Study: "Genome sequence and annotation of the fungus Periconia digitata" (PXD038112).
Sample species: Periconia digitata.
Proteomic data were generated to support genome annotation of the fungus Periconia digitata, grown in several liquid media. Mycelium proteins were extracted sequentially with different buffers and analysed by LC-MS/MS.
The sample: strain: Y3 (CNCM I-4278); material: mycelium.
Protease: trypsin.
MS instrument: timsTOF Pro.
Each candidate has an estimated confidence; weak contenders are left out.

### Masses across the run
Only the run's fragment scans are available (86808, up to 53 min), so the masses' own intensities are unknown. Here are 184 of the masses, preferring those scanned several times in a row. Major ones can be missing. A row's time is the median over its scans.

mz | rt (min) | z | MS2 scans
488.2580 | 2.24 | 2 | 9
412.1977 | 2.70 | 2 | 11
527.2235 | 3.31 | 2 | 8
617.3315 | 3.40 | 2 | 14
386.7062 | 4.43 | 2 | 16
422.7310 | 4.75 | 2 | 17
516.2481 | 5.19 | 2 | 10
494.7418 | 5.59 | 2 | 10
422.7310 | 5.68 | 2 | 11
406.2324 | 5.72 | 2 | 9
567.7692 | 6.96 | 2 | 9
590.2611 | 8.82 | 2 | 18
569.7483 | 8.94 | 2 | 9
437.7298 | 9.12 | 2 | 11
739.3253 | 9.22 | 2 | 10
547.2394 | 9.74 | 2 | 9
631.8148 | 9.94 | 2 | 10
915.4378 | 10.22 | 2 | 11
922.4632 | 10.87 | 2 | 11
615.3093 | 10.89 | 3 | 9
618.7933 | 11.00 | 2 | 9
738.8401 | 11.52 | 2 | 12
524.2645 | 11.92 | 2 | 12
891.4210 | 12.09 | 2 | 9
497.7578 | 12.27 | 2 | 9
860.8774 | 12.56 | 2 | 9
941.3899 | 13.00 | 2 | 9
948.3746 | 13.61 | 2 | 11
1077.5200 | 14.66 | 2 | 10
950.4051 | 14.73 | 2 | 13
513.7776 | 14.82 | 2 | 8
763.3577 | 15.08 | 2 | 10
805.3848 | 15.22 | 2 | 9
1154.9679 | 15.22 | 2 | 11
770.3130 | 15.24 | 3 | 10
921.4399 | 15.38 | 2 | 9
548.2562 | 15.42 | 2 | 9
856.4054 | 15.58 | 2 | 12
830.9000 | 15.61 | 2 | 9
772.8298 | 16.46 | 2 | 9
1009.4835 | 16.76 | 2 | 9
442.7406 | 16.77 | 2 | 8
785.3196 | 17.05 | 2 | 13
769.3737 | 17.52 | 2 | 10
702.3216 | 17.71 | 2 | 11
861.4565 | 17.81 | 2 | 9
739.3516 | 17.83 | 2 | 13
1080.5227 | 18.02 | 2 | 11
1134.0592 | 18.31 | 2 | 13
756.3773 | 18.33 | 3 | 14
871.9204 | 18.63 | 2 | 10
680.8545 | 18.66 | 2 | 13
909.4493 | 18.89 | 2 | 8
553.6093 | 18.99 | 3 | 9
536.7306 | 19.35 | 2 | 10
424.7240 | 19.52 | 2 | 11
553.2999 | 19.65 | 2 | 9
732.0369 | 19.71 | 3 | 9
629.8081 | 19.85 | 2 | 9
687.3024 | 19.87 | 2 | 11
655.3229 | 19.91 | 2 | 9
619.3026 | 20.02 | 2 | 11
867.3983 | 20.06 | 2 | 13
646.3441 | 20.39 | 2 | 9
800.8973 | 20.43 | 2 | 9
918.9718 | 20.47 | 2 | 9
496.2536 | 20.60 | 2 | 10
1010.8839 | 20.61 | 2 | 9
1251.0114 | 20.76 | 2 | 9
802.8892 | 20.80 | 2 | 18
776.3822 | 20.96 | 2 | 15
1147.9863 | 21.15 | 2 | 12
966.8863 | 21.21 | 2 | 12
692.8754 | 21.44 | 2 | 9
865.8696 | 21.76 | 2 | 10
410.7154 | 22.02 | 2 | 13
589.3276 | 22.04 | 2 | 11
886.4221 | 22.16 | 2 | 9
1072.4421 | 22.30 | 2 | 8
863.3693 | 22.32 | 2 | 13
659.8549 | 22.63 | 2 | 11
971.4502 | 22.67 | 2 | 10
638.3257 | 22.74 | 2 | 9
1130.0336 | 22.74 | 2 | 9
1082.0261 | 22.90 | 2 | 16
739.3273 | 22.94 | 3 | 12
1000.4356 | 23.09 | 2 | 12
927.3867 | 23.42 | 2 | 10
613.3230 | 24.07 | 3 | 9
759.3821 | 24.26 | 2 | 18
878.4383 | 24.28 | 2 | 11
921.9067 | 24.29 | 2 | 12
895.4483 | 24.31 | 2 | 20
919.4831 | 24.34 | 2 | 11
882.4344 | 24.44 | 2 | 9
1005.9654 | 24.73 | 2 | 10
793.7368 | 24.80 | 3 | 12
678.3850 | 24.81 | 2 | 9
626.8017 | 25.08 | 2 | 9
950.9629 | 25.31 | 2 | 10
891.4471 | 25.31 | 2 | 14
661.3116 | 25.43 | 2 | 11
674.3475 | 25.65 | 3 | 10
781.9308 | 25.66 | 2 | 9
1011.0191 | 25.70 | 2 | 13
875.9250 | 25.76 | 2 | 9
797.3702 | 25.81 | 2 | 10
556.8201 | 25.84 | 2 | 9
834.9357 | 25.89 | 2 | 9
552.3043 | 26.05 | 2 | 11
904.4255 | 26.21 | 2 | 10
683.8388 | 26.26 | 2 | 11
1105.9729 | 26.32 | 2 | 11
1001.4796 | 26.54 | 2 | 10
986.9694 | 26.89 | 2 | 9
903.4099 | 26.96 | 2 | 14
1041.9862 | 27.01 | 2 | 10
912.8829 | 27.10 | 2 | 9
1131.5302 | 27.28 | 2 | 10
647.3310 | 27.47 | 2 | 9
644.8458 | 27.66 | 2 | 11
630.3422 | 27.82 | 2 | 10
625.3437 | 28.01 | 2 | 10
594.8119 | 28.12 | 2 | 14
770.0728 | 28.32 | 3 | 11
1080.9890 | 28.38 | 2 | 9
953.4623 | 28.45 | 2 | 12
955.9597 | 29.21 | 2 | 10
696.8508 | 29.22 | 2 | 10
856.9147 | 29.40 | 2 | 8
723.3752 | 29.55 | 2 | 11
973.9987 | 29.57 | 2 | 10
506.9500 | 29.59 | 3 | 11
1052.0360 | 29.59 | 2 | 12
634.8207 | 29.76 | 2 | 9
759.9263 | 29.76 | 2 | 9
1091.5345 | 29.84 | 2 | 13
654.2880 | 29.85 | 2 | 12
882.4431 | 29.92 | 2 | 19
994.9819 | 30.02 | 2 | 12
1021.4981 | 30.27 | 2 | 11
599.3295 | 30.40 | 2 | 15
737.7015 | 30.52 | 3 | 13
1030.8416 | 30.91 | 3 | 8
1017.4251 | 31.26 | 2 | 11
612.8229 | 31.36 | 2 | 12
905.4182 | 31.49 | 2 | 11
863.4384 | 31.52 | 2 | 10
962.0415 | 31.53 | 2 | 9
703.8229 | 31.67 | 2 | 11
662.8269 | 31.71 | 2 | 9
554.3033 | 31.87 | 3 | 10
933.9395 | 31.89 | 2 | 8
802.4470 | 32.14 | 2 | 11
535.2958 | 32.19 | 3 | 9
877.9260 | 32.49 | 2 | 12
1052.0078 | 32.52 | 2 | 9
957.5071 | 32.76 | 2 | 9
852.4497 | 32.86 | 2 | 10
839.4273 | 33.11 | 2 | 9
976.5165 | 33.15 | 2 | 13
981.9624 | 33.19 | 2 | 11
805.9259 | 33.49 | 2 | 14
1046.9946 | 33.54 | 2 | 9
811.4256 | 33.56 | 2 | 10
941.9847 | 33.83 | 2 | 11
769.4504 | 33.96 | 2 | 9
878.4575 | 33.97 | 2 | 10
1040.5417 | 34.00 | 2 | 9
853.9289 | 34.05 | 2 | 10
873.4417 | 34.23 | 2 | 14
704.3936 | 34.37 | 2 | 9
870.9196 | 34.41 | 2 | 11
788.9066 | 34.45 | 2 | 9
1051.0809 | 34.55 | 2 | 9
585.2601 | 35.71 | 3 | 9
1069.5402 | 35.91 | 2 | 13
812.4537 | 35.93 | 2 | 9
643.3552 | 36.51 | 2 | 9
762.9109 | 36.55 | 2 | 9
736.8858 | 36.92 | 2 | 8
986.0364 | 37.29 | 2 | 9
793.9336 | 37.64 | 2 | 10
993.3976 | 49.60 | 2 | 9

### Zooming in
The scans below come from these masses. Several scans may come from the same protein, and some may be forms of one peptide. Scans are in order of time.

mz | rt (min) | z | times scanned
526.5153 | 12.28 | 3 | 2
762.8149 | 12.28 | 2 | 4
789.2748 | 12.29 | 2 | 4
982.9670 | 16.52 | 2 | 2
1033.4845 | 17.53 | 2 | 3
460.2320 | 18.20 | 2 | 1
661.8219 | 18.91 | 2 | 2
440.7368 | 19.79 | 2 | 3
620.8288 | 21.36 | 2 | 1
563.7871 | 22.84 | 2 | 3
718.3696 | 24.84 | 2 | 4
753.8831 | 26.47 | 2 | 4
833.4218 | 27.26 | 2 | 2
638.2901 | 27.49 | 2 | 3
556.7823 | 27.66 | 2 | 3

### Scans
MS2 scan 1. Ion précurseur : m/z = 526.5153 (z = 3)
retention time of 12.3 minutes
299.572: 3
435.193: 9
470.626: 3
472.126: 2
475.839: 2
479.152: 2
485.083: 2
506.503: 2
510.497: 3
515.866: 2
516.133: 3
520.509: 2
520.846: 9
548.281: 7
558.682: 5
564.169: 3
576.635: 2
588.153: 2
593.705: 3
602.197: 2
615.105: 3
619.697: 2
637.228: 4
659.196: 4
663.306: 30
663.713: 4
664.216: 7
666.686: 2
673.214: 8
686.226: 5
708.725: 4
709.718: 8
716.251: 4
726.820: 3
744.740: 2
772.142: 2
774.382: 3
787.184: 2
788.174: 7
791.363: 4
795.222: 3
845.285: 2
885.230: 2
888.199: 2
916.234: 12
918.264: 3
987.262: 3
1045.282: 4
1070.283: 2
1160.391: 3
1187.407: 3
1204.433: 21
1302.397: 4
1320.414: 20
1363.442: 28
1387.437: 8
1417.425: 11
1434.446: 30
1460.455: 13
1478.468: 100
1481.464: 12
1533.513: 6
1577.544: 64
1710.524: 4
Peptide matches:
  VDC[Carbamidomethyl]TEEQDLC[Carbamidomethyl]QK and an iron(III) ion in place of three protons (+52.911 Da), position not fixed by the fragments - low, 40%
From: Protein disulfide-isomerase (PDIGIT_LOCUS11602, A0A9W4UND8), if the peptide is right
Fragment matches: 435.193 (y3) | 520.509 (parent-H2O³⁺) | 520.846 (parent-NH3³⁺) | 548.281 (y4) | 593.705 (y9-NH3²⁺) | 602.197 (y9²⁺) | 663.306 (y5) | 673.214 (y10-H2O²⁺) | 787.184 (b6) | 791.363 (y6) | 1363.442 (y10) | 1460.455 (y11-H2O) | 1478.468 (y11)

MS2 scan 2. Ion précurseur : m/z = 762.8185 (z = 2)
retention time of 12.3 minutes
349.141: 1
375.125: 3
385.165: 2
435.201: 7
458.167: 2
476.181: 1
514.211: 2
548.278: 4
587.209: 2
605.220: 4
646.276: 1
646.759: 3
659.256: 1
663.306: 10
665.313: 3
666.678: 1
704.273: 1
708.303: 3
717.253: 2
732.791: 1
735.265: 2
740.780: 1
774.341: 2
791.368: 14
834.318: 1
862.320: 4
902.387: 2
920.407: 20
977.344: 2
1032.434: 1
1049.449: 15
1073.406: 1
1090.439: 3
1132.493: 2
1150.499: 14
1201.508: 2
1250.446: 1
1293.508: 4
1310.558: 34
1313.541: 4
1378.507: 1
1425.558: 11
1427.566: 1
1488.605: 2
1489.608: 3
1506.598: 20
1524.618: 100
Peptide matches:
  VDC[Carbamidomethyl]TEEQDLC[Carbamidomethyl]QK - high, 99%
From: Protein disulfide-isomerase (PDIGIT_LOCUS11602, A0A9W4UND8)
Fragment matches: 375.125 (b3) | 435.201 (y3) | 458.167 (b4-H2O) | 476.181 (b4) | 548.278 (y4) | 587.209 (b5-H2O) | 605.220 (b5) | 646.276 (y5-NH3) | 646.759 (y10-H2O²⁺) | 663.306 (y5) | 704.273 (y11-H2O²⁺) | 774.341 (y6-NH3) | 791.368 (y6) | 862.320 (b7) | 902.387 (y7-H2O) | 920.407 (y7) | 977.344 (b8) | 1032.434 (y8-NH3) | 1049.449 (y8) | 1073.406 (b9-NH3) | 1090.439 (b9) | 1132.493 (y9-H2O) | 1150.499 (y9) | 1250.446 (b10) | 1293.508 (y10-NH3) | 1378.507 (b11) | 1425.558 (y11) | 1524.618 (parent)

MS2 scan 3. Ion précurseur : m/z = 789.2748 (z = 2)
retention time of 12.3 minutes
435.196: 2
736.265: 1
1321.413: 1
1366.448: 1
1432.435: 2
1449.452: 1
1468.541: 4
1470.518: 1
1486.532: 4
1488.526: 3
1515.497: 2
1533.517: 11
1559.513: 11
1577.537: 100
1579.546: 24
Peptide matches:
  VDC[Carbamidomethyl]TEEQDLC[Carbamidomethyl]QK with an iron(III) ion in place of three protons (+52.911 Da); the site is not settled - low, 40%
From: Protein disulfide-isomerase (PDIGIT_LOCUS11602, A0A9W4UND8), if the peptide is right
Fragment matches: 435.196 (y3) | 1577.537 (parent)

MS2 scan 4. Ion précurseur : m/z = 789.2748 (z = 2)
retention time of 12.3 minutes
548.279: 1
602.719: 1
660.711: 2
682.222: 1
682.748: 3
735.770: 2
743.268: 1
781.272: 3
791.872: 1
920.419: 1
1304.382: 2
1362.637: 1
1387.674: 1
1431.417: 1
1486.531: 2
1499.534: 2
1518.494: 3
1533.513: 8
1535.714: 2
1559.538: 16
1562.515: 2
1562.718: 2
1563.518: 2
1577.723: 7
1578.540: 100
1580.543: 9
Peptide matches:
  VDC[Carbamidomethyl]TEEQDLC[Carbamidomethyl]QK with an iron(III) ion in place of three protons (+52.911 Da) (unlocalised) - low, 40%
From: Protein disulfide-isomerase (PDIGIT_LOCUS11602, A0A9W4UND8), if the peptide is right
Fragment matches: 548.279 (y4) | 682.222 (y10²⁺) | 920.419 (y7) | 1431.417 (b11)

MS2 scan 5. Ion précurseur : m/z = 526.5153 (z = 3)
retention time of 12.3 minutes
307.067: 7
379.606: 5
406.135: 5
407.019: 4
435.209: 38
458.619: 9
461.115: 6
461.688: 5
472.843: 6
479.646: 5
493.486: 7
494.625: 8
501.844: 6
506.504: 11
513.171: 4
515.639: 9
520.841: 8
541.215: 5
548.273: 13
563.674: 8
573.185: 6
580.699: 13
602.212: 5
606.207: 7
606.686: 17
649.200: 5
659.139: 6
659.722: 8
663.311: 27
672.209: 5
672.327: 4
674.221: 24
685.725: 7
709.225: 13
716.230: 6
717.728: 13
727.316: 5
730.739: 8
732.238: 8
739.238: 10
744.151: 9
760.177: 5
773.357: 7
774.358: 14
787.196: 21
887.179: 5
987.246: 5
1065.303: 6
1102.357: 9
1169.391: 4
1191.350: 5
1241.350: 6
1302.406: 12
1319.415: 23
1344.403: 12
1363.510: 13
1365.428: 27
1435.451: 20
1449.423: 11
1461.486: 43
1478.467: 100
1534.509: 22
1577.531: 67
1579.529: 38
Peptide matches:
  VDC[Carbamidomethyl]TEEQDLC[Carbamidomethyl]QK + an iron(III) ion in place of three protons (+52.911 Da) (site open) - low, 40%
From: Protein disulfide-isomerase (PDIGIT_LOCUS11602, A0A9W4UND8), if the peptide is right
Fragment matches: 435.209 (y3) | 520.841 (parent-NH3³⁺) | 602.212 (y9²⁺) | 663.311 (y5) | 730.739 (y11-H2O²⁺) | 773.357 (y6-H2O) | 774.358 (y6-NH3) | 1102.357 (y8) | 1478.467 (y11) | 1577.531 (parent)

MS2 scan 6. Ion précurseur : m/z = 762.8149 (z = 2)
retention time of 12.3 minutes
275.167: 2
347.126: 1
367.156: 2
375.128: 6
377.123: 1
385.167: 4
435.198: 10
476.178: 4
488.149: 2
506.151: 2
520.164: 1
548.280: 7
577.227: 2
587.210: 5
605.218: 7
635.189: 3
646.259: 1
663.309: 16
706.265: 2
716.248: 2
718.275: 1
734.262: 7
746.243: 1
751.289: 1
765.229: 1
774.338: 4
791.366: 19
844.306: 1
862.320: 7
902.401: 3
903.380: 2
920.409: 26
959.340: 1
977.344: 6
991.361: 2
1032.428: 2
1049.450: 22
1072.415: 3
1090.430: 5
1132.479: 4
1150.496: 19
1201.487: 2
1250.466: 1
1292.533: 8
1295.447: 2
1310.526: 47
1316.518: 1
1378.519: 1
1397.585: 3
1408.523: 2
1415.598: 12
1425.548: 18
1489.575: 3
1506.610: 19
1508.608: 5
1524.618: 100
The same precursor as scan 2 and at about the same time. Recurring here: scan 2's y3, y4, y5, y6, y7, y8, y9 and y11.
Peptide matches:
  VDC[Carbamidomethyl]TEEQDLC[Carbamidomethyl]QK - high, 99%
From: Protein disulfide-isomerase (PDIGIT_LOCUS11602, A0A9W4UND8)
Fragment matches: 275.167 (y2) | 375.128 (b3) | 435.198 (y3) | 476.178 (b4) | 506.151 (int. DC[Carbamidomethyl]TE) | 520.164 (int. C[Carbamidomethyl]TEE) | 548.280 (y4) | 577.227 (a5) | 587.210 (b5-H2O) | 605.218 (b5) | 663.309 (y5) | 706.265 (a6) | 716.248 (b6-H2O) | 734.262 (b6) | 774.338 (y6-NH3) | 791.366 (y6) | 844.306 (b7-H2O) | 862.320 (b7) | 902.401 (y7-H2O) | 903.380 (y7-NH3) | 920.409 (y7) | 959.340 (b8-H2O) | 977.344 (b8) | 1032.428 (y8-NH3) | 1049.450 (y8) | 1072.415 (b9-H2O) | 1090.430 (b9) | 1132.479 (y9-H2O) | 1150.496 (y9) | 1250.466 (b10) | 1310.526 (y10) | 1378.519 (b11) | 1408.523 (y11-NH3) | 1425.548 (y11) | 1524.618 (parent)

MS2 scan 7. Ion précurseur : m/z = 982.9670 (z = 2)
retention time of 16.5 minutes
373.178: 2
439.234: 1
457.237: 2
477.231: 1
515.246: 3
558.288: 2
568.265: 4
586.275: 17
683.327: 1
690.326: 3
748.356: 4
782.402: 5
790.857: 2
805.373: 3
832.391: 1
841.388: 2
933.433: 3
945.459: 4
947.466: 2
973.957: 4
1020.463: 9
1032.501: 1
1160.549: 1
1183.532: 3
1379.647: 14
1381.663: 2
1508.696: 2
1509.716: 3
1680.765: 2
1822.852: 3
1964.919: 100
Peptide matches:
  AAAATAEPVYSGAGEAASSGAR - high, 99%
From: Electron transfer protein 1, mitochondrial (PDIGIT_LOCUS4974, A0A9W4XNW5)
Fragment matches: 373.178 (y4-NH3) | 439.234 (b6-H2O) | 457.237 (b6) | 477.231 (y5) | 558.288 (a7) | 568.265 (b7-H2O) | 586.275 (b7) | 683.327 (b8) | 690.326 (y15²⁺) | 748.356 (y8) | 782.402 (b9) | 805.373 (y9) | 832.391 (y18-NH3²⁺) | 933.433 (y11) | 945.459 (b10) | 973.957 (parent-H2O²⁺) | 1020.463 (y12) | 1032.501 (b11) | 1160.549 (b13) | 1183.532 (y13) | 1379.647 (y15) | 1508.696 (y16) | 1680.765 (y18) | 1822.852 (y20) | 1964.919 (parent)

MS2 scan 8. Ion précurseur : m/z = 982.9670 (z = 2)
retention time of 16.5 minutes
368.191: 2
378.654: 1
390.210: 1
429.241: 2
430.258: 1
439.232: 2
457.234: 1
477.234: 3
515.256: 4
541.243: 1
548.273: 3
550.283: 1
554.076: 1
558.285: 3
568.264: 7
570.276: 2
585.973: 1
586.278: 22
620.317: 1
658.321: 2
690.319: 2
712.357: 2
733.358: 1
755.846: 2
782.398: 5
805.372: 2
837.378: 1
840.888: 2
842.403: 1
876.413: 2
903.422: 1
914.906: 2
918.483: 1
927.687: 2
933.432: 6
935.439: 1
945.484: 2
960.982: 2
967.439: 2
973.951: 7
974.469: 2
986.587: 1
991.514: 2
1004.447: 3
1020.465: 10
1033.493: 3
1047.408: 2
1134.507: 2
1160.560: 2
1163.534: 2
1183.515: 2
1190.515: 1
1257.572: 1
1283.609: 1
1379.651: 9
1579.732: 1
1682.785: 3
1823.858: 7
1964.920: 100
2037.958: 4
Same precursor as scan 7 and at about the same time. The peaks in common include scan 7's b13, y5, y9, y11, y12, y13, y15 and y15²⁺.
Peptide matches:
  AAAATAEPVYSGAGEAASSGAR - high, 99%
From: Electron transfer protein 1, mitochondrial (PDIGIT_LOCUS4974, A0A9W4XNW5)
Fragment matches: 368.191 (b5-H2O) | 390.210 (y4) | 429.241 (a6) | 439.232 (b6-H2O) | 457.234 (b6) | 477.234 (y5) | 548.273 (y6) | 558.285 (a7) | 568.264 (b7-H2O) | 586.278 (b7) | 690.319 (y15²⁺) | 782.398 (b9) | 805.372 (y9) | 840.888 (y18²⁺) | 876.413 (y10) | 903.422 (y20-NH3²⁺) | 933.432 (y11) | 945.484 (b10) | 973.951 (parent-H2O²⁺) | 974.469 (parent-NH3²⁺) | 1020.465 (y12) | 1160.560 (b13) | 1183.515 (y13) | 1379.651 (y15) | 1579.732 (y17) | 1964.920 (parent)

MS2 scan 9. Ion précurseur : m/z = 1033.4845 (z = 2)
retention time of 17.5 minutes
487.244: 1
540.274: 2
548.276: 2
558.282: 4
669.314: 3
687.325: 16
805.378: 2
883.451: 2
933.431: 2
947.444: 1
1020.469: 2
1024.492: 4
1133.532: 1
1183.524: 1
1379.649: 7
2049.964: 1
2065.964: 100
Compared with scan 7, the neutral mass is about 101.03 Da heavier. Recurring here: scan 7's y9, y11, y12, y13 and y15. Shifted by that mass: scan 7's b6 to 558.282 (b7 here), b7 to 687.325 (b8 here), b9 to 883.451 (b10 here), b11 to 1133.532 (b12 here).
Peptide matches:
  TAAAATAEPVYSGAGEAASSGAR - fairly high, 90%
From: Electron transfer protein 1, mitochondrial (PDIGIT_LOCUS4974, A0A9W4XNW5)
Fragment matches: 487.244 (b6) | 540.274 (b7-H2O) | 548.276 (y6) | 558.282 (b7) | 669.314 (b8-H2O) | 687.325 (b8) | 805.378 (y9) | 883.451 (b10) | 933.431 (y11) | 947.444 (y21²⁺) | 1020.469 (y12) | 1024.492 (parent-H2O²⁺) | 1133.532 (b12) | 1183.524 (y13) | 1379.649 (y15) | 2065.964 (parent)

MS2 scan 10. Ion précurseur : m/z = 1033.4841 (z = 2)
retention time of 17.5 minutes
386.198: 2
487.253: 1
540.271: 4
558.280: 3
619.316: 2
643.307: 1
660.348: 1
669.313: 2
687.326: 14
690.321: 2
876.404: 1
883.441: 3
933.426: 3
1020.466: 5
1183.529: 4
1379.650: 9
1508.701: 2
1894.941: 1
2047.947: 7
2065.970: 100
The same precursor as scan 9 and at about the same time. Shared peaks include scan 9's b6, b7, b8, b10, y11, y12, y13 and y15.
Peptide matches:
  TAAAATAEPVYSGAGEAASSGAR - fairly high, 90%
From: Electron transfer protein 1, mitochondrial (PDIGIT_LOCUS4974, A0A9W4XNW5)
Fragment matches: 386.198 (b5) | 487.253 (b6) | 540.271 (b7-H2O) | 558.280 (b7) | 619.316 (y7) | 669.313 (b8-H2O) | 687.326 (b8) | 690.321 (y15²⁺) | 876.404 (y10) | 883.441 (b10) | 933.426 (y11) | 1020.466 (y12) | 1183.529 (y13) | 1379.650 (y15) | 1508.701 (y16) | 2065.970 (parent)

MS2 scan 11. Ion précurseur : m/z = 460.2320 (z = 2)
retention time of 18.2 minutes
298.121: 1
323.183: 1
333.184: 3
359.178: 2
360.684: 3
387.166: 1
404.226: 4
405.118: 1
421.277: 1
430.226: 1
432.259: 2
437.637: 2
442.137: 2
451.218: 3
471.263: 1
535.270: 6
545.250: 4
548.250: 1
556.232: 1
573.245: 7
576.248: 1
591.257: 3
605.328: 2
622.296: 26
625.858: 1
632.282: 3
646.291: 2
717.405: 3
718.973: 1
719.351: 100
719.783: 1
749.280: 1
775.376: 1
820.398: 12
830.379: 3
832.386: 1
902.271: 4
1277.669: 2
Peptide matches:
  VTPSMAWK - high, 99%
From: Electron transfer protein 1, mitochondrial (PDIGIT_LOCUS4974, A0A9W4XNW5)
Fragment matches: 333.184 (y2) | 387.166 (int. PSMA) | 404.226 (y3) | 535.270 (y4) | 573.245 (int. PSMAW) | 622.296 (y5) | 719.351 (y6) | 820.398 (y7)

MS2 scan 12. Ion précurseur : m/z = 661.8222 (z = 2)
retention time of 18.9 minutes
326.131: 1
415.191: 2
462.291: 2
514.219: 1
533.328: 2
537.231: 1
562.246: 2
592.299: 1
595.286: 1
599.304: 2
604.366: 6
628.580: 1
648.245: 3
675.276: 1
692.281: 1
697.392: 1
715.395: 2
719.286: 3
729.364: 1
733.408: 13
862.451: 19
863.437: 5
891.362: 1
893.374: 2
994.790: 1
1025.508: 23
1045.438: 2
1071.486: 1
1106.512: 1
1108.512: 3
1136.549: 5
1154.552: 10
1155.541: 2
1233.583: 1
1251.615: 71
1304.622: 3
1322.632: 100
Peptide matches:
  APEYEEAATTLK - high, 99%
From: Protein disulfide-isomerase (PDIGIT_LOCUS11602, A0A9W4UND8)
Fragment matches: 462.291 (y4) | 533.328 (y5) | 604.366 (y6) | 648.245 (int. PEYEE) | 715.395 (y7-H2O) | 719.286 (b6) | 733.408 (y7) | 862.451 (y8) | 1025.508 (y9) | 1045.438 (b10-H2O) | 1136.549 (y10-H2O) | 1154.552 (y10) | 1233.583 (y11-H2O) | 1251.615 (y11)

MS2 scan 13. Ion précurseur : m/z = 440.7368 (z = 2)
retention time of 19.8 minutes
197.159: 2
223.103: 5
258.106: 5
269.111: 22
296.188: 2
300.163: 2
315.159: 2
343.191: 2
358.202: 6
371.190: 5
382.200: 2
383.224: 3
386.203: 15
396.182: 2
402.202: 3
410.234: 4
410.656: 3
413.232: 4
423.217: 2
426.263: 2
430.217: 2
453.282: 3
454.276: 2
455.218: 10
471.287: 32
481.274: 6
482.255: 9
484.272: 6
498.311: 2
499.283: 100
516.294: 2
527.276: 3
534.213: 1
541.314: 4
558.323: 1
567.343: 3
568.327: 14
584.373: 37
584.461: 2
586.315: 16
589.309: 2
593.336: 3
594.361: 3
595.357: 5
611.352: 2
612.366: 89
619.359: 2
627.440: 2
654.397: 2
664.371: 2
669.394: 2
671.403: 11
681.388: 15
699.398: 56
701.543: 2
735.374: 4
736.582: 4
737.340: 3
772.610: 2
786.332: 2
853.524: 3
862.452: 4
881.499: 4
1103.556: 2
Peptide matches:
  KADAIISY - fairly high, 95%
From: Protein disulfide-isomerase (PDIGIT_LOCUS11602, A0A9W4UND8)
Fragment matches: 258.106 (int. ADA) | 269.111 (y2) | 371.190 (int. ADAI) | 386.203 (b4) | 471.287 (a5) | 481.274 (b5-H2O) | 482.255 (b5-NH3) | 499.283 (b5) | 584.373 (a6) | 594.361 (b6-H2O) | 612.366 (b6) | 671.403 (a7) | 681.388 (b7-H2O) | 699.398 (b7)

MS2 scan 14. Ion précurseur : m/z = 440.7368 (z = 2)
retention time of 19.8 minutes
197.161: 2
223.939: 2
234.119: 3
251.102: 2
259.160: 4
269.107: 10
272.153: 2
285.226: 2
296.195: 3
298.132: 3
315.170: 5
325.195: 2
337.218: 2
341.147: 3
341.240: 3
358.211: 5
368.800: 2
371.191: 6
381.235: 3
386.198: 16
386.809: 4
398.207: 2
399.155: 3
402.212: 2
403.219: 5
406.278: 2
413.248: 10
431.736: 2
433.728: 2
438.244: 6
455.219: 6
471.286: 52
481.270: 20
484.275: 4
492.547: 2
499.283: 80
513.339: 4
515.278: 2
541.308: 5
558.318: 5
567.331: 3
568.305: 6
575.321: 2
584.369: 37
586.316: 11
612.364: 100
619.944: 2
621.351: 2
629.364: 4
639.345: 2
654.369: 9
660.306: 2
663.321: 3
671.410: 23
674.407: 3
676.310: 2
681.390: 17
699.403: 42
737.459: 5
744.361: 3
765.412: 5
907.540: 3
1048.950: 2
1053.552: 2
The same precursor as scan 13 and at about the same time. Shared peaks include that scan's b4, b5, b6, b7 and y2.
Peptide matches:
  KADAIISY - fairly high, 95%
From: Protein disulfide-isomerase (PDIGIT_LOCUS11602, A0A9W4UND8)
Fragment matches: 251.102 (y2-H2O) | 269.107 (y2) | 298.132 (b3-NH3) | 315.170 (b3) | 371.191 (int. ADAI) | 386.198 (b4) | 431.736 (parent-H2O²⁺) | 471.286 (a5) | 481.270 (b5-H2O) | 499.283 (b5) | 584.369 (a6) | 612.364 (b6) | 663.321 (y6-H2O) | 681.390 (b7-H2O) | 699.403 (b7)

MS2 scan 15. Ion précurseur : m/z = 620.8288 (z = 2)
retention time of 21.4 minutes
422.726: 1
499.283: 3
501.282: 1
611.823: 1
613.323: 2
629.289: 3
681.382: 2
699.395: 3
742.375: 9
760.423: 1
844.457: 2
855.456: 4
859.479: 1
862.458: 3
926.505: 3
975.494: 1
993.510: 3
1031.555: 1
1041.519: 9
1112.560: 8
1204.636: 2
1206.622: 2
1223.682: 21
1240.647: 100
Compared with scan 13, this peptide measures about 360.18 Da heavier. The peaks in common include scan 13's b5 and b7. Moved by the same mass: that scan's y2 to 629.289 (y5 here).
Peptide matches:
  KADAIISYMTK - high, 99%
From: Protein disulfide-isomerase (PDIGIT_LOCUS11602, A0A9W4UND8)
Fragment matches: 422.726 (b8-H2O²⁺) | 499.283 (b5) | 611.823 (parent-H2O²⁺) | 629.289 (y5) | 681.382 (b7-H2O) | 699.395 (b7) | 742.375 (y6) | 844.457 (b8-H2O) | 855.456 (y7) | 862.458 (b8) | 926.505 (y8) | 975.494 (b9-H2O) | 993.510 (b9) | 1041.519 (y9) | 1112.560 (y10) | 1240.647 (parent)

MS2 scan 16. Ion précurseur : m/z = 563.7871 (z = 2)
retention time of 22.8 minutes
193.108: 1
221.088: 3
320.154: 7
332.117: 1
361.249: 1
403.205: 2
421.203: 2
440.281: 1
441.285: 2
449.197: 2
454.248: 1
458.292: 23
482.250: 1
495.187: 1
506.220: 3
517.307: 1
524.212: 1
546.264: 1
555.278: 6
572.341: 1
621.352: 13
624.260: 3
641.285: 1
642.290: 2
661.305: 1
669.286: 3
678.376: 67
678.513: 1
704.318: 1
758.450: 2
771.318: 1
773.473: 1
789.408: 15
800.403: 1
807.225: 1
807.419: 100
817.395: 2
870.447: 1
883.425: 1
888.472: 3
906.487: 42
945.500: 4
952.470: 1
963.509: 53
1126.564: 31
Peptide matches:
  YGVEGYPTLK - high, 99%
From: Protein disulfide-isomerase (PDIGIT_LOCUS11602, A0A9W4UND8)
Fragment matches: 221.088 (b2) | 320.154 (b3) | 361.249 (y3) | 421.203 (a4) | 440.281 (y4-H2O) | 449.197 (b4) | 458.292 (y4) | 482.250 (y9²⁺) | 506.220 (b5) | 555.278 (parent-NH3²⁺) | 621.352 (y5) | 641.285 (a6) | 669.286 (b6) | 678.376 (y6) | 789.408 (y7-H2O) | 807.419 (y7) | 888.472 (y8-H2O) | 906.487 (y8) | 945.500 (y9-H2O) | 963.509 (y9) | 1126.564 (parent)

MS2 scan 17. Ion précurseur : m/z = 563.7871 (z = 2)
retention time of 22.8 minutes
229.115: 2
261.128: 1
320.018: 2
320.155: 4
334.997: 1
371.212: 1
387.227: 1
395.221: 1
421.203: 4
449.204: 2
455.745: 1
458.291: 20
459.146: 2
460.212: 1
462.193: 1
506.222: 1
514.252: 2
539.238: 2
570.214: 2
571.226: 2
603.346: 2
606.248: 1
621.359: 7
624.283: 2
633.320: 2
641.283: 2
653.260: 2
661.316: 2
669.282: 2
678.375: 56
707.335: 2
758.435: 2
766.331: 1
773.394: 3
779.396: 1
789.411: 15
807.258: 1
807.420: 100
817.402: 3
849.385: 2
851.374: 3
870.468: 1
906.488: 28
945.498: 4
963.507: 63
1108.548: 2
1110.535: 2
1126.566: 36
Same precursor as scan 16 and at about the same time. Recurring here: scan 16's b5, b6, y4, y5, y6, y7, y8 and y9.
Peptide matches:
  YGVEGYPTLK - high, 99%
From: Protein disulfide-isomerase (PDIGIT_LOCUS11602, A0A9W4UND8)
Fragment matches: 229.115 (int. VE) | 320.155 (b3) | 421.203 (a4) | 449.204 (b4) | 458.291 (y4) | 506.222 (b5) | 603.346 (y5-H2O) | 621.359 (y5) | 669.282 (b6) | 678.375 (y6) | 766.331 (b7) | 789.411 (y7-H2O) | 807.420 (y7) | 849.385 (b8-H2O) | 906.488 (y8) | 945.498 (y9-H2O) | 963.507 (y9) | 1126.566 (parent)

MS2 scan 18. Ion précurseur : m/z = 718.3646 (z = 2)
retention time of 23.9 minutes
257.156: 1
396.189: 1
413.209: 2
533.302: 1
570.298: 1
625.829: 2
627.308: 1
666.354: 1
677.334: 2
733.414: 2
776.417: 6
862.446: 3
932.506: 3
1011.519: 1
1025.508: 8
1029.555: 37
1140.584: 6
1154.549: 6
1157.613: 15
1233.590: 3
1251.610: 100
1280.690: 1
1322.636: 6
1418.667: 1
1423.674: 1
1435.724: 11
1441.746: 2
Relative to scan 12, the neutral mass is about 113.08 Da heavier. Shared peaks include that scan's y8, y9, y10 and y11.
Peptide matches:
  LAPEYEEAATTLK - high, 99%
From: Protein disulfide-isomerase (PDIGIT_LOCUS11602, A0A9W4UND8)
Fragment matches: 862.446 (y8) | 1025.508 (y9) | 1154.549 (y10) | 1233.590 (y11-H2O) | 1251.610 (y11) | 1322.636 (y12) | 1435.724 (parent)

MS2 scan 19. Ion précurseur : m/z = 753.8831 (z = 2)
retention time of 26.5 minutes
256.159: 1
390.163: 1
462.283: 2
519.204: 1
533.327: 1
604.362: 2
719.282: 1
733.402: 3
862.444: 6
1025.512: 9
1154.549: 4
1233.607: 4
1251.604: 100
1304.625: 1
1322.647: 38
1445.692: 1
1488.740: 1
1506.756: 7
Relative to scan 18, this peptide measures about 71.04 Da heavier. Shared peaks include that scan's y8, y9, y10, y11 and y12.
Peptide matches:
  ALAPEYEEAATTLK - high, 99%
From: Protein disulfide-isomerase (PDIGIT_LOCUS11602, A0A9W4UND8)
Fragment matches: 256.159 (b3) | 390.163 (int. PEY) | 462.283 (y4) | 519.204 (int. PEYE) | 533.327 (y5) | 604.362 (y6) | 719.282 (int. PEYEEA) | 733.402 (y7) | 862.444 (y8) | 1025.512 (y9) | 1154.549 (y10) | 1233.607 (y11-H2O) | 1251.604 (y11) | 1304.625 (y12-H2O) | 1322.647 (y12) | 1506.756 (parent)

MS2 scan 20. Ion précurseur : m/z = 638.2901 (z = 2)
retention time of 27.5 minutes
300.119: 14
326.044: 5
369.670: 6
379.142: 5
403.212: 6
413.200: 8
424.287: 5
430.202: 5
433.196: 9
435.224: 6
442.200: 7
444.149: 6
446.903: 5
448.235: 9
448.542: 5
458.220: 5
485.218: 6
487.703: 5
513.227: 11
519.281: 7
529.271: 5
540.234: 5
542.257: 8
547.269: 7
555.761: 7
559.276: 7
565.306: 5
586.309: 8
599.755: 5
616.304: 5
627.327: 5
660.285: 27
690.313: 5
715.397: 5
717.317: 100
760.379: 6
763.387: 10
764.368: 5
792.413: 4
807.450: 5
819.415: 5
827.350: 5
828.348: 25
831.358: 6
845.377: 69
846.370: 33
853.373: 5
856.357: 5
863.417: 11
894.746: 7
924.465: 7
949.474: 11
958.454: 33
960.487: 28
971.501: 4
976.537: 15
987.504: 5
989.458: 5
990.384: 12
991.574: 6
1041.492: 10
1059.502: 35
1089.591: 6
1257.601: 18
Peptide matches:
  TDTLQGFVEEH - high, 99%
From: Protein disulfide-isomerase (PDIGIT_LOCUS11602, A0A9W4UND8)
Fragment matches: 300.119 (b3-H2O) | 413.200 (b4-H2O) | 458.220 (int. DTLQ) | 513.227 (y4) | 559.276 (b5) | 616.304 (b6) | 717.317 (y6) | 828.348 (y7-NH3) | 845.377 (y7) | 958.454 (y8) | 1041.492 (y9-H2O) | 1059.502 (y9)

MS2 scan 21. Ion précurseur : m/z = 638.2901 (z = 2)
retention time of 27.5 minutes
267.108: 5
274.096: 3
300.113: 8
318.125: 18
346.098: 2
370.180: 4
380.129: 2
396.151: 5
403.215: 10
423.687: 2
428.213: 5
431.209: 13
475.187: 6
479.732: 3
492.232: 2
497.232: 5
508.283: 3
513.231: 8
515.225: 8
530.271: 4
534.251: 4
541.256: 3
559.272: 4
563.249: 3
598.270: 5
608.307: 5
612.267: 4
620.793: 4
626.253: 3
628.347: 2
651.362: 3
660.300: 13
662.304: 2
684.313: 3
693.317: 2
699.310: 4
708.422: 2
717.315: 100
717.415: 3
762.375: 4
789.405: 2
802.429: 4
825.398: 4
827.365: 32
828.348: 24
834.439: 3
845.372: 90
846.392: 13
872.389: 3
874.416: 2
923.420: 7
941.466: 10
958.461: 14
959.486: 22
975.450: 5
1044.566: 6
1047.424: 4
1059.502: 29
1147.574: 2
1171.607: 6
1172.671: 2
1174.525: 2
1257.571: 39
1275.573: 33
Same precursor as scan 20 and at about the same time. Shared peaks include scan 20's b5, y4, y6, y7, y8 and y9.
Peptide matches:
  TDTLQGFVEEH - high, 99%
From: Protein disulfide-isomerase (PDIGIT_LOCUS11602, A0A9W4UND8)
Fragment matches: 267.108 (y2-H2O) | 300.113 (b3-H2O) | 318.125 (b3) | 396.151 (y3-H2O) | 403.215 (a4) | 431.209 (b4) | 479.732 (y8²⁺) | 513.231 (y4) | 541.256 (b5-H2O) | 559.272 (b5) | 598.270 (b6-H2O) | 660.300 (y5) | 699.310 (y6-H2O) | 717.315 (y6) | 827.365 (y7-H2O) | 828.348 (y7-NH3) | 845.372 (y7) | 958.461 (y8) | 1059.502 (y9) | 1174.525 (y10) | 1275.573 (parent)

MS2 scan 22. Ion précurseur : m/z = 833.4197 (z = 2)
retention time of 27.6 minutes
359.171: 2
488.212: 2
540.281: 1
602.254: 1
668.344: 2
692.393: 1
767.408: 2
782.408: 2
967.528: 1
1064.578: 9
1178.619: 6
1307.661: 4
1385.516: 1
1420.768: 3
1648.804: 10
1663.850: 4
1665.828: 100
Peptide matches:
  NMLENPSLVQLDHR - high, 99%
From: Electron transfer protein 1, mitochondrial (PDIGIT_LOCUS4974, A0A9W4XNW5)
Fragment matches: 359.171 (b3) | 488.212 (b4) | 540.281 (y4) | 602.254 (b5) | 668.344 (y5) | 767.408 (y6) | 967.528 (y8) | 1064.578 (y9) | 1178.619 (y10) | 1307.661 (y11) | 1420.768 (y12) | 1665.828 (parent)

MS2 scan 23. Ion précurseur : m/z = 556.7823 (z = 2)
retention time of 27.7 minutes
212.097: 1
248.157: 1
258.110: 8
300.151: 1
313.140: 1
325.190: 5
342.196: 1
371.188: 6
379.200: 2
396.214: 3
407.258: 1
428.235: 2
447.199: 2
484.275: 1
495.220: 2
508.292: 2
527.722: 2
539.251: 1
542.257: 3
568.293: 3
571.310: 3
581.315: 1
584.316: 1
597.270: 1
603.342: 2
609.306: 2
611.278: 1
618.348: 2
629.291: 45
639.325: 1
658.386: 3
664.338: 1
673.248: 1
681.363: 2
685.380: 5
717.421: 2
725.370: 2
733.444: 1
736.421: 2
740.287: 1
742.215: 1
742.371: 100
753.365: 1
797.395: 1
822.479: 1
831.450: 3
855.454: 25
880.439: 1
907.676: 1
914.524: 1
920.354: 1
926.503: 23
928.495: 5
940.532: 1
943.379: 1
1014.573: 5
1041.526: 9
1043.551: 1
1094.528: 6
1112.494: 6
Compared with scan 15, this peptide measures about 128.09 Da lighter. Recurring here: that scan's y5, y6, y7, y8 and y9. Shifted by that mass: scan 15's b5 to 371.188 (b4 here), b7 to 571.310 (b6 here).
Peptide matches:
  ADAIISYMTK - high, 99%
From: Protein disulfide-isomerase (PDIGIT_LOCUS11602, A0A9W4UND8)
Fragment matches: 248.157 (y2) | 258.110 (b3) | 371.188 (b4) | 379.200 (y3) | 428.235 (y7²⁺) | 484.275 (b5) | 542.257 (y4) | 571.310 (b6) | 611.278 (y5-H2O) | 629.291 (y5) | 742.371 (y6) | 855.454 (y7) | 926.503 (y8) | 1041.526 (y9)

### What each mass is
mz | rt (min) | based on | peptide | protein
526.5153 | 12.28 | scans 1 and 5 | VDC[Carbamidomethyl]TEEQDLC[Carbamidomethyl]QK plus an iron(III) ion in place of three protons (+52.911 Da), site not determined (only a guess) | Protein disulfide-isomerase (A0A9W4UND8), if the peptide is right
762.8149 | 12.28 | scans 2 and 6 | VDC[Carbamidomethyl]TEEQDLC[Carbamidomethyl]QK | Protein disulfide-isomerase (A0A9W4UND8)
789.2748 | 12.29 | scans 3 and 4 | VDC[Carbamidomethyl]TEEQDLC[Carbamidomethyl]QK with an iron(III) ion in place of three protons (+52.911 Da) (unlocalised) (only a guess) | Protein disulfide-isomerase (A0A9W4UND8), if the peptide is right
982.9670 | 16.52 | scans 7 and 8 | AAAATAEPVYSGAGEAASSGAR | Electron transfer protein 1, mitochondrial (A0A9W4XNW5)
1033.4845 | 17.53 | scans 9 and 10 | TAAAATAEPVYSGAGEAASSGAR | Electron transfer protein 1, mitochondrial (A0A9W4XNW5)
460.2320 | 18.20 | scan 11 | VTPSMAWK | Electron transfer protein 1, mitochondrial (A0A9W4XNW5)
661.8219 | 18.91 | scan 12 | APEYEEAATTLK | Protein disulfide-isomerase (A0A9W4UND8)
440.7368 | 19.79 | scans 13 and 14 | KADAIISY | Protein disulfide-isomerase (A0A9W4UND8)
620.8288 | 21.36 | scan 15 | KADAIISYMTK | Protein disulfide-isomerase (A0A9W4UND8)
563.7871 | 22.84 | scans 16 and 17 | YGVEGYPTLK | Protein disulfide-isomerase (A0A9W4UND8)
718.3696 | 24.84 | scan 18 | LAPEYEEAATTLK | Protein disulfide-isomerase (A0A9W4UND8)
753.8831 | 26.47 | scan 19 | ALAPEYEEAATTLK | Protein disulfide-isomerase (A0A9W4UND8)
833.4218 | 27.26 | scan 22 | NMLENPSLVQLDHR | Electron transfer protein 1, mitochondrial (A0A9W4XNW5)
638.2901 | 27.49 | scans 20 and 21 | TDTLQGFVEEH | Protein disulfide-isomerase (A0A9W4UND8)
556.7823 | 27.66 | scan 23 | ADAIISYMTK | Protein disulfide-isomerase (A0A9W4UND8)

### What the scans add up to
- Scans 2, 6, 12, 13, 14, 15, 16, 17, 18, 19, 20, 21 and 23: 9 peptides of Protein disulfide-isomerase (PDIGIT_LOCUS11602, A0A9W4UND8). These scans cover residues 25-35, 52-65, 74-95 and 111-121 of its 535 residues. Scans 1, 3, 4 and 5 may belong here too.
- Scans 7, 8, 9, 10, 11 and 22: 4 peptides of Electron transfer protein 1, mitochondrial (PDIGIT_LOCUS4974, A0A9W4XNW5). These scans cover residues 77-99, 218-225 and 380-393 of its 514 residues.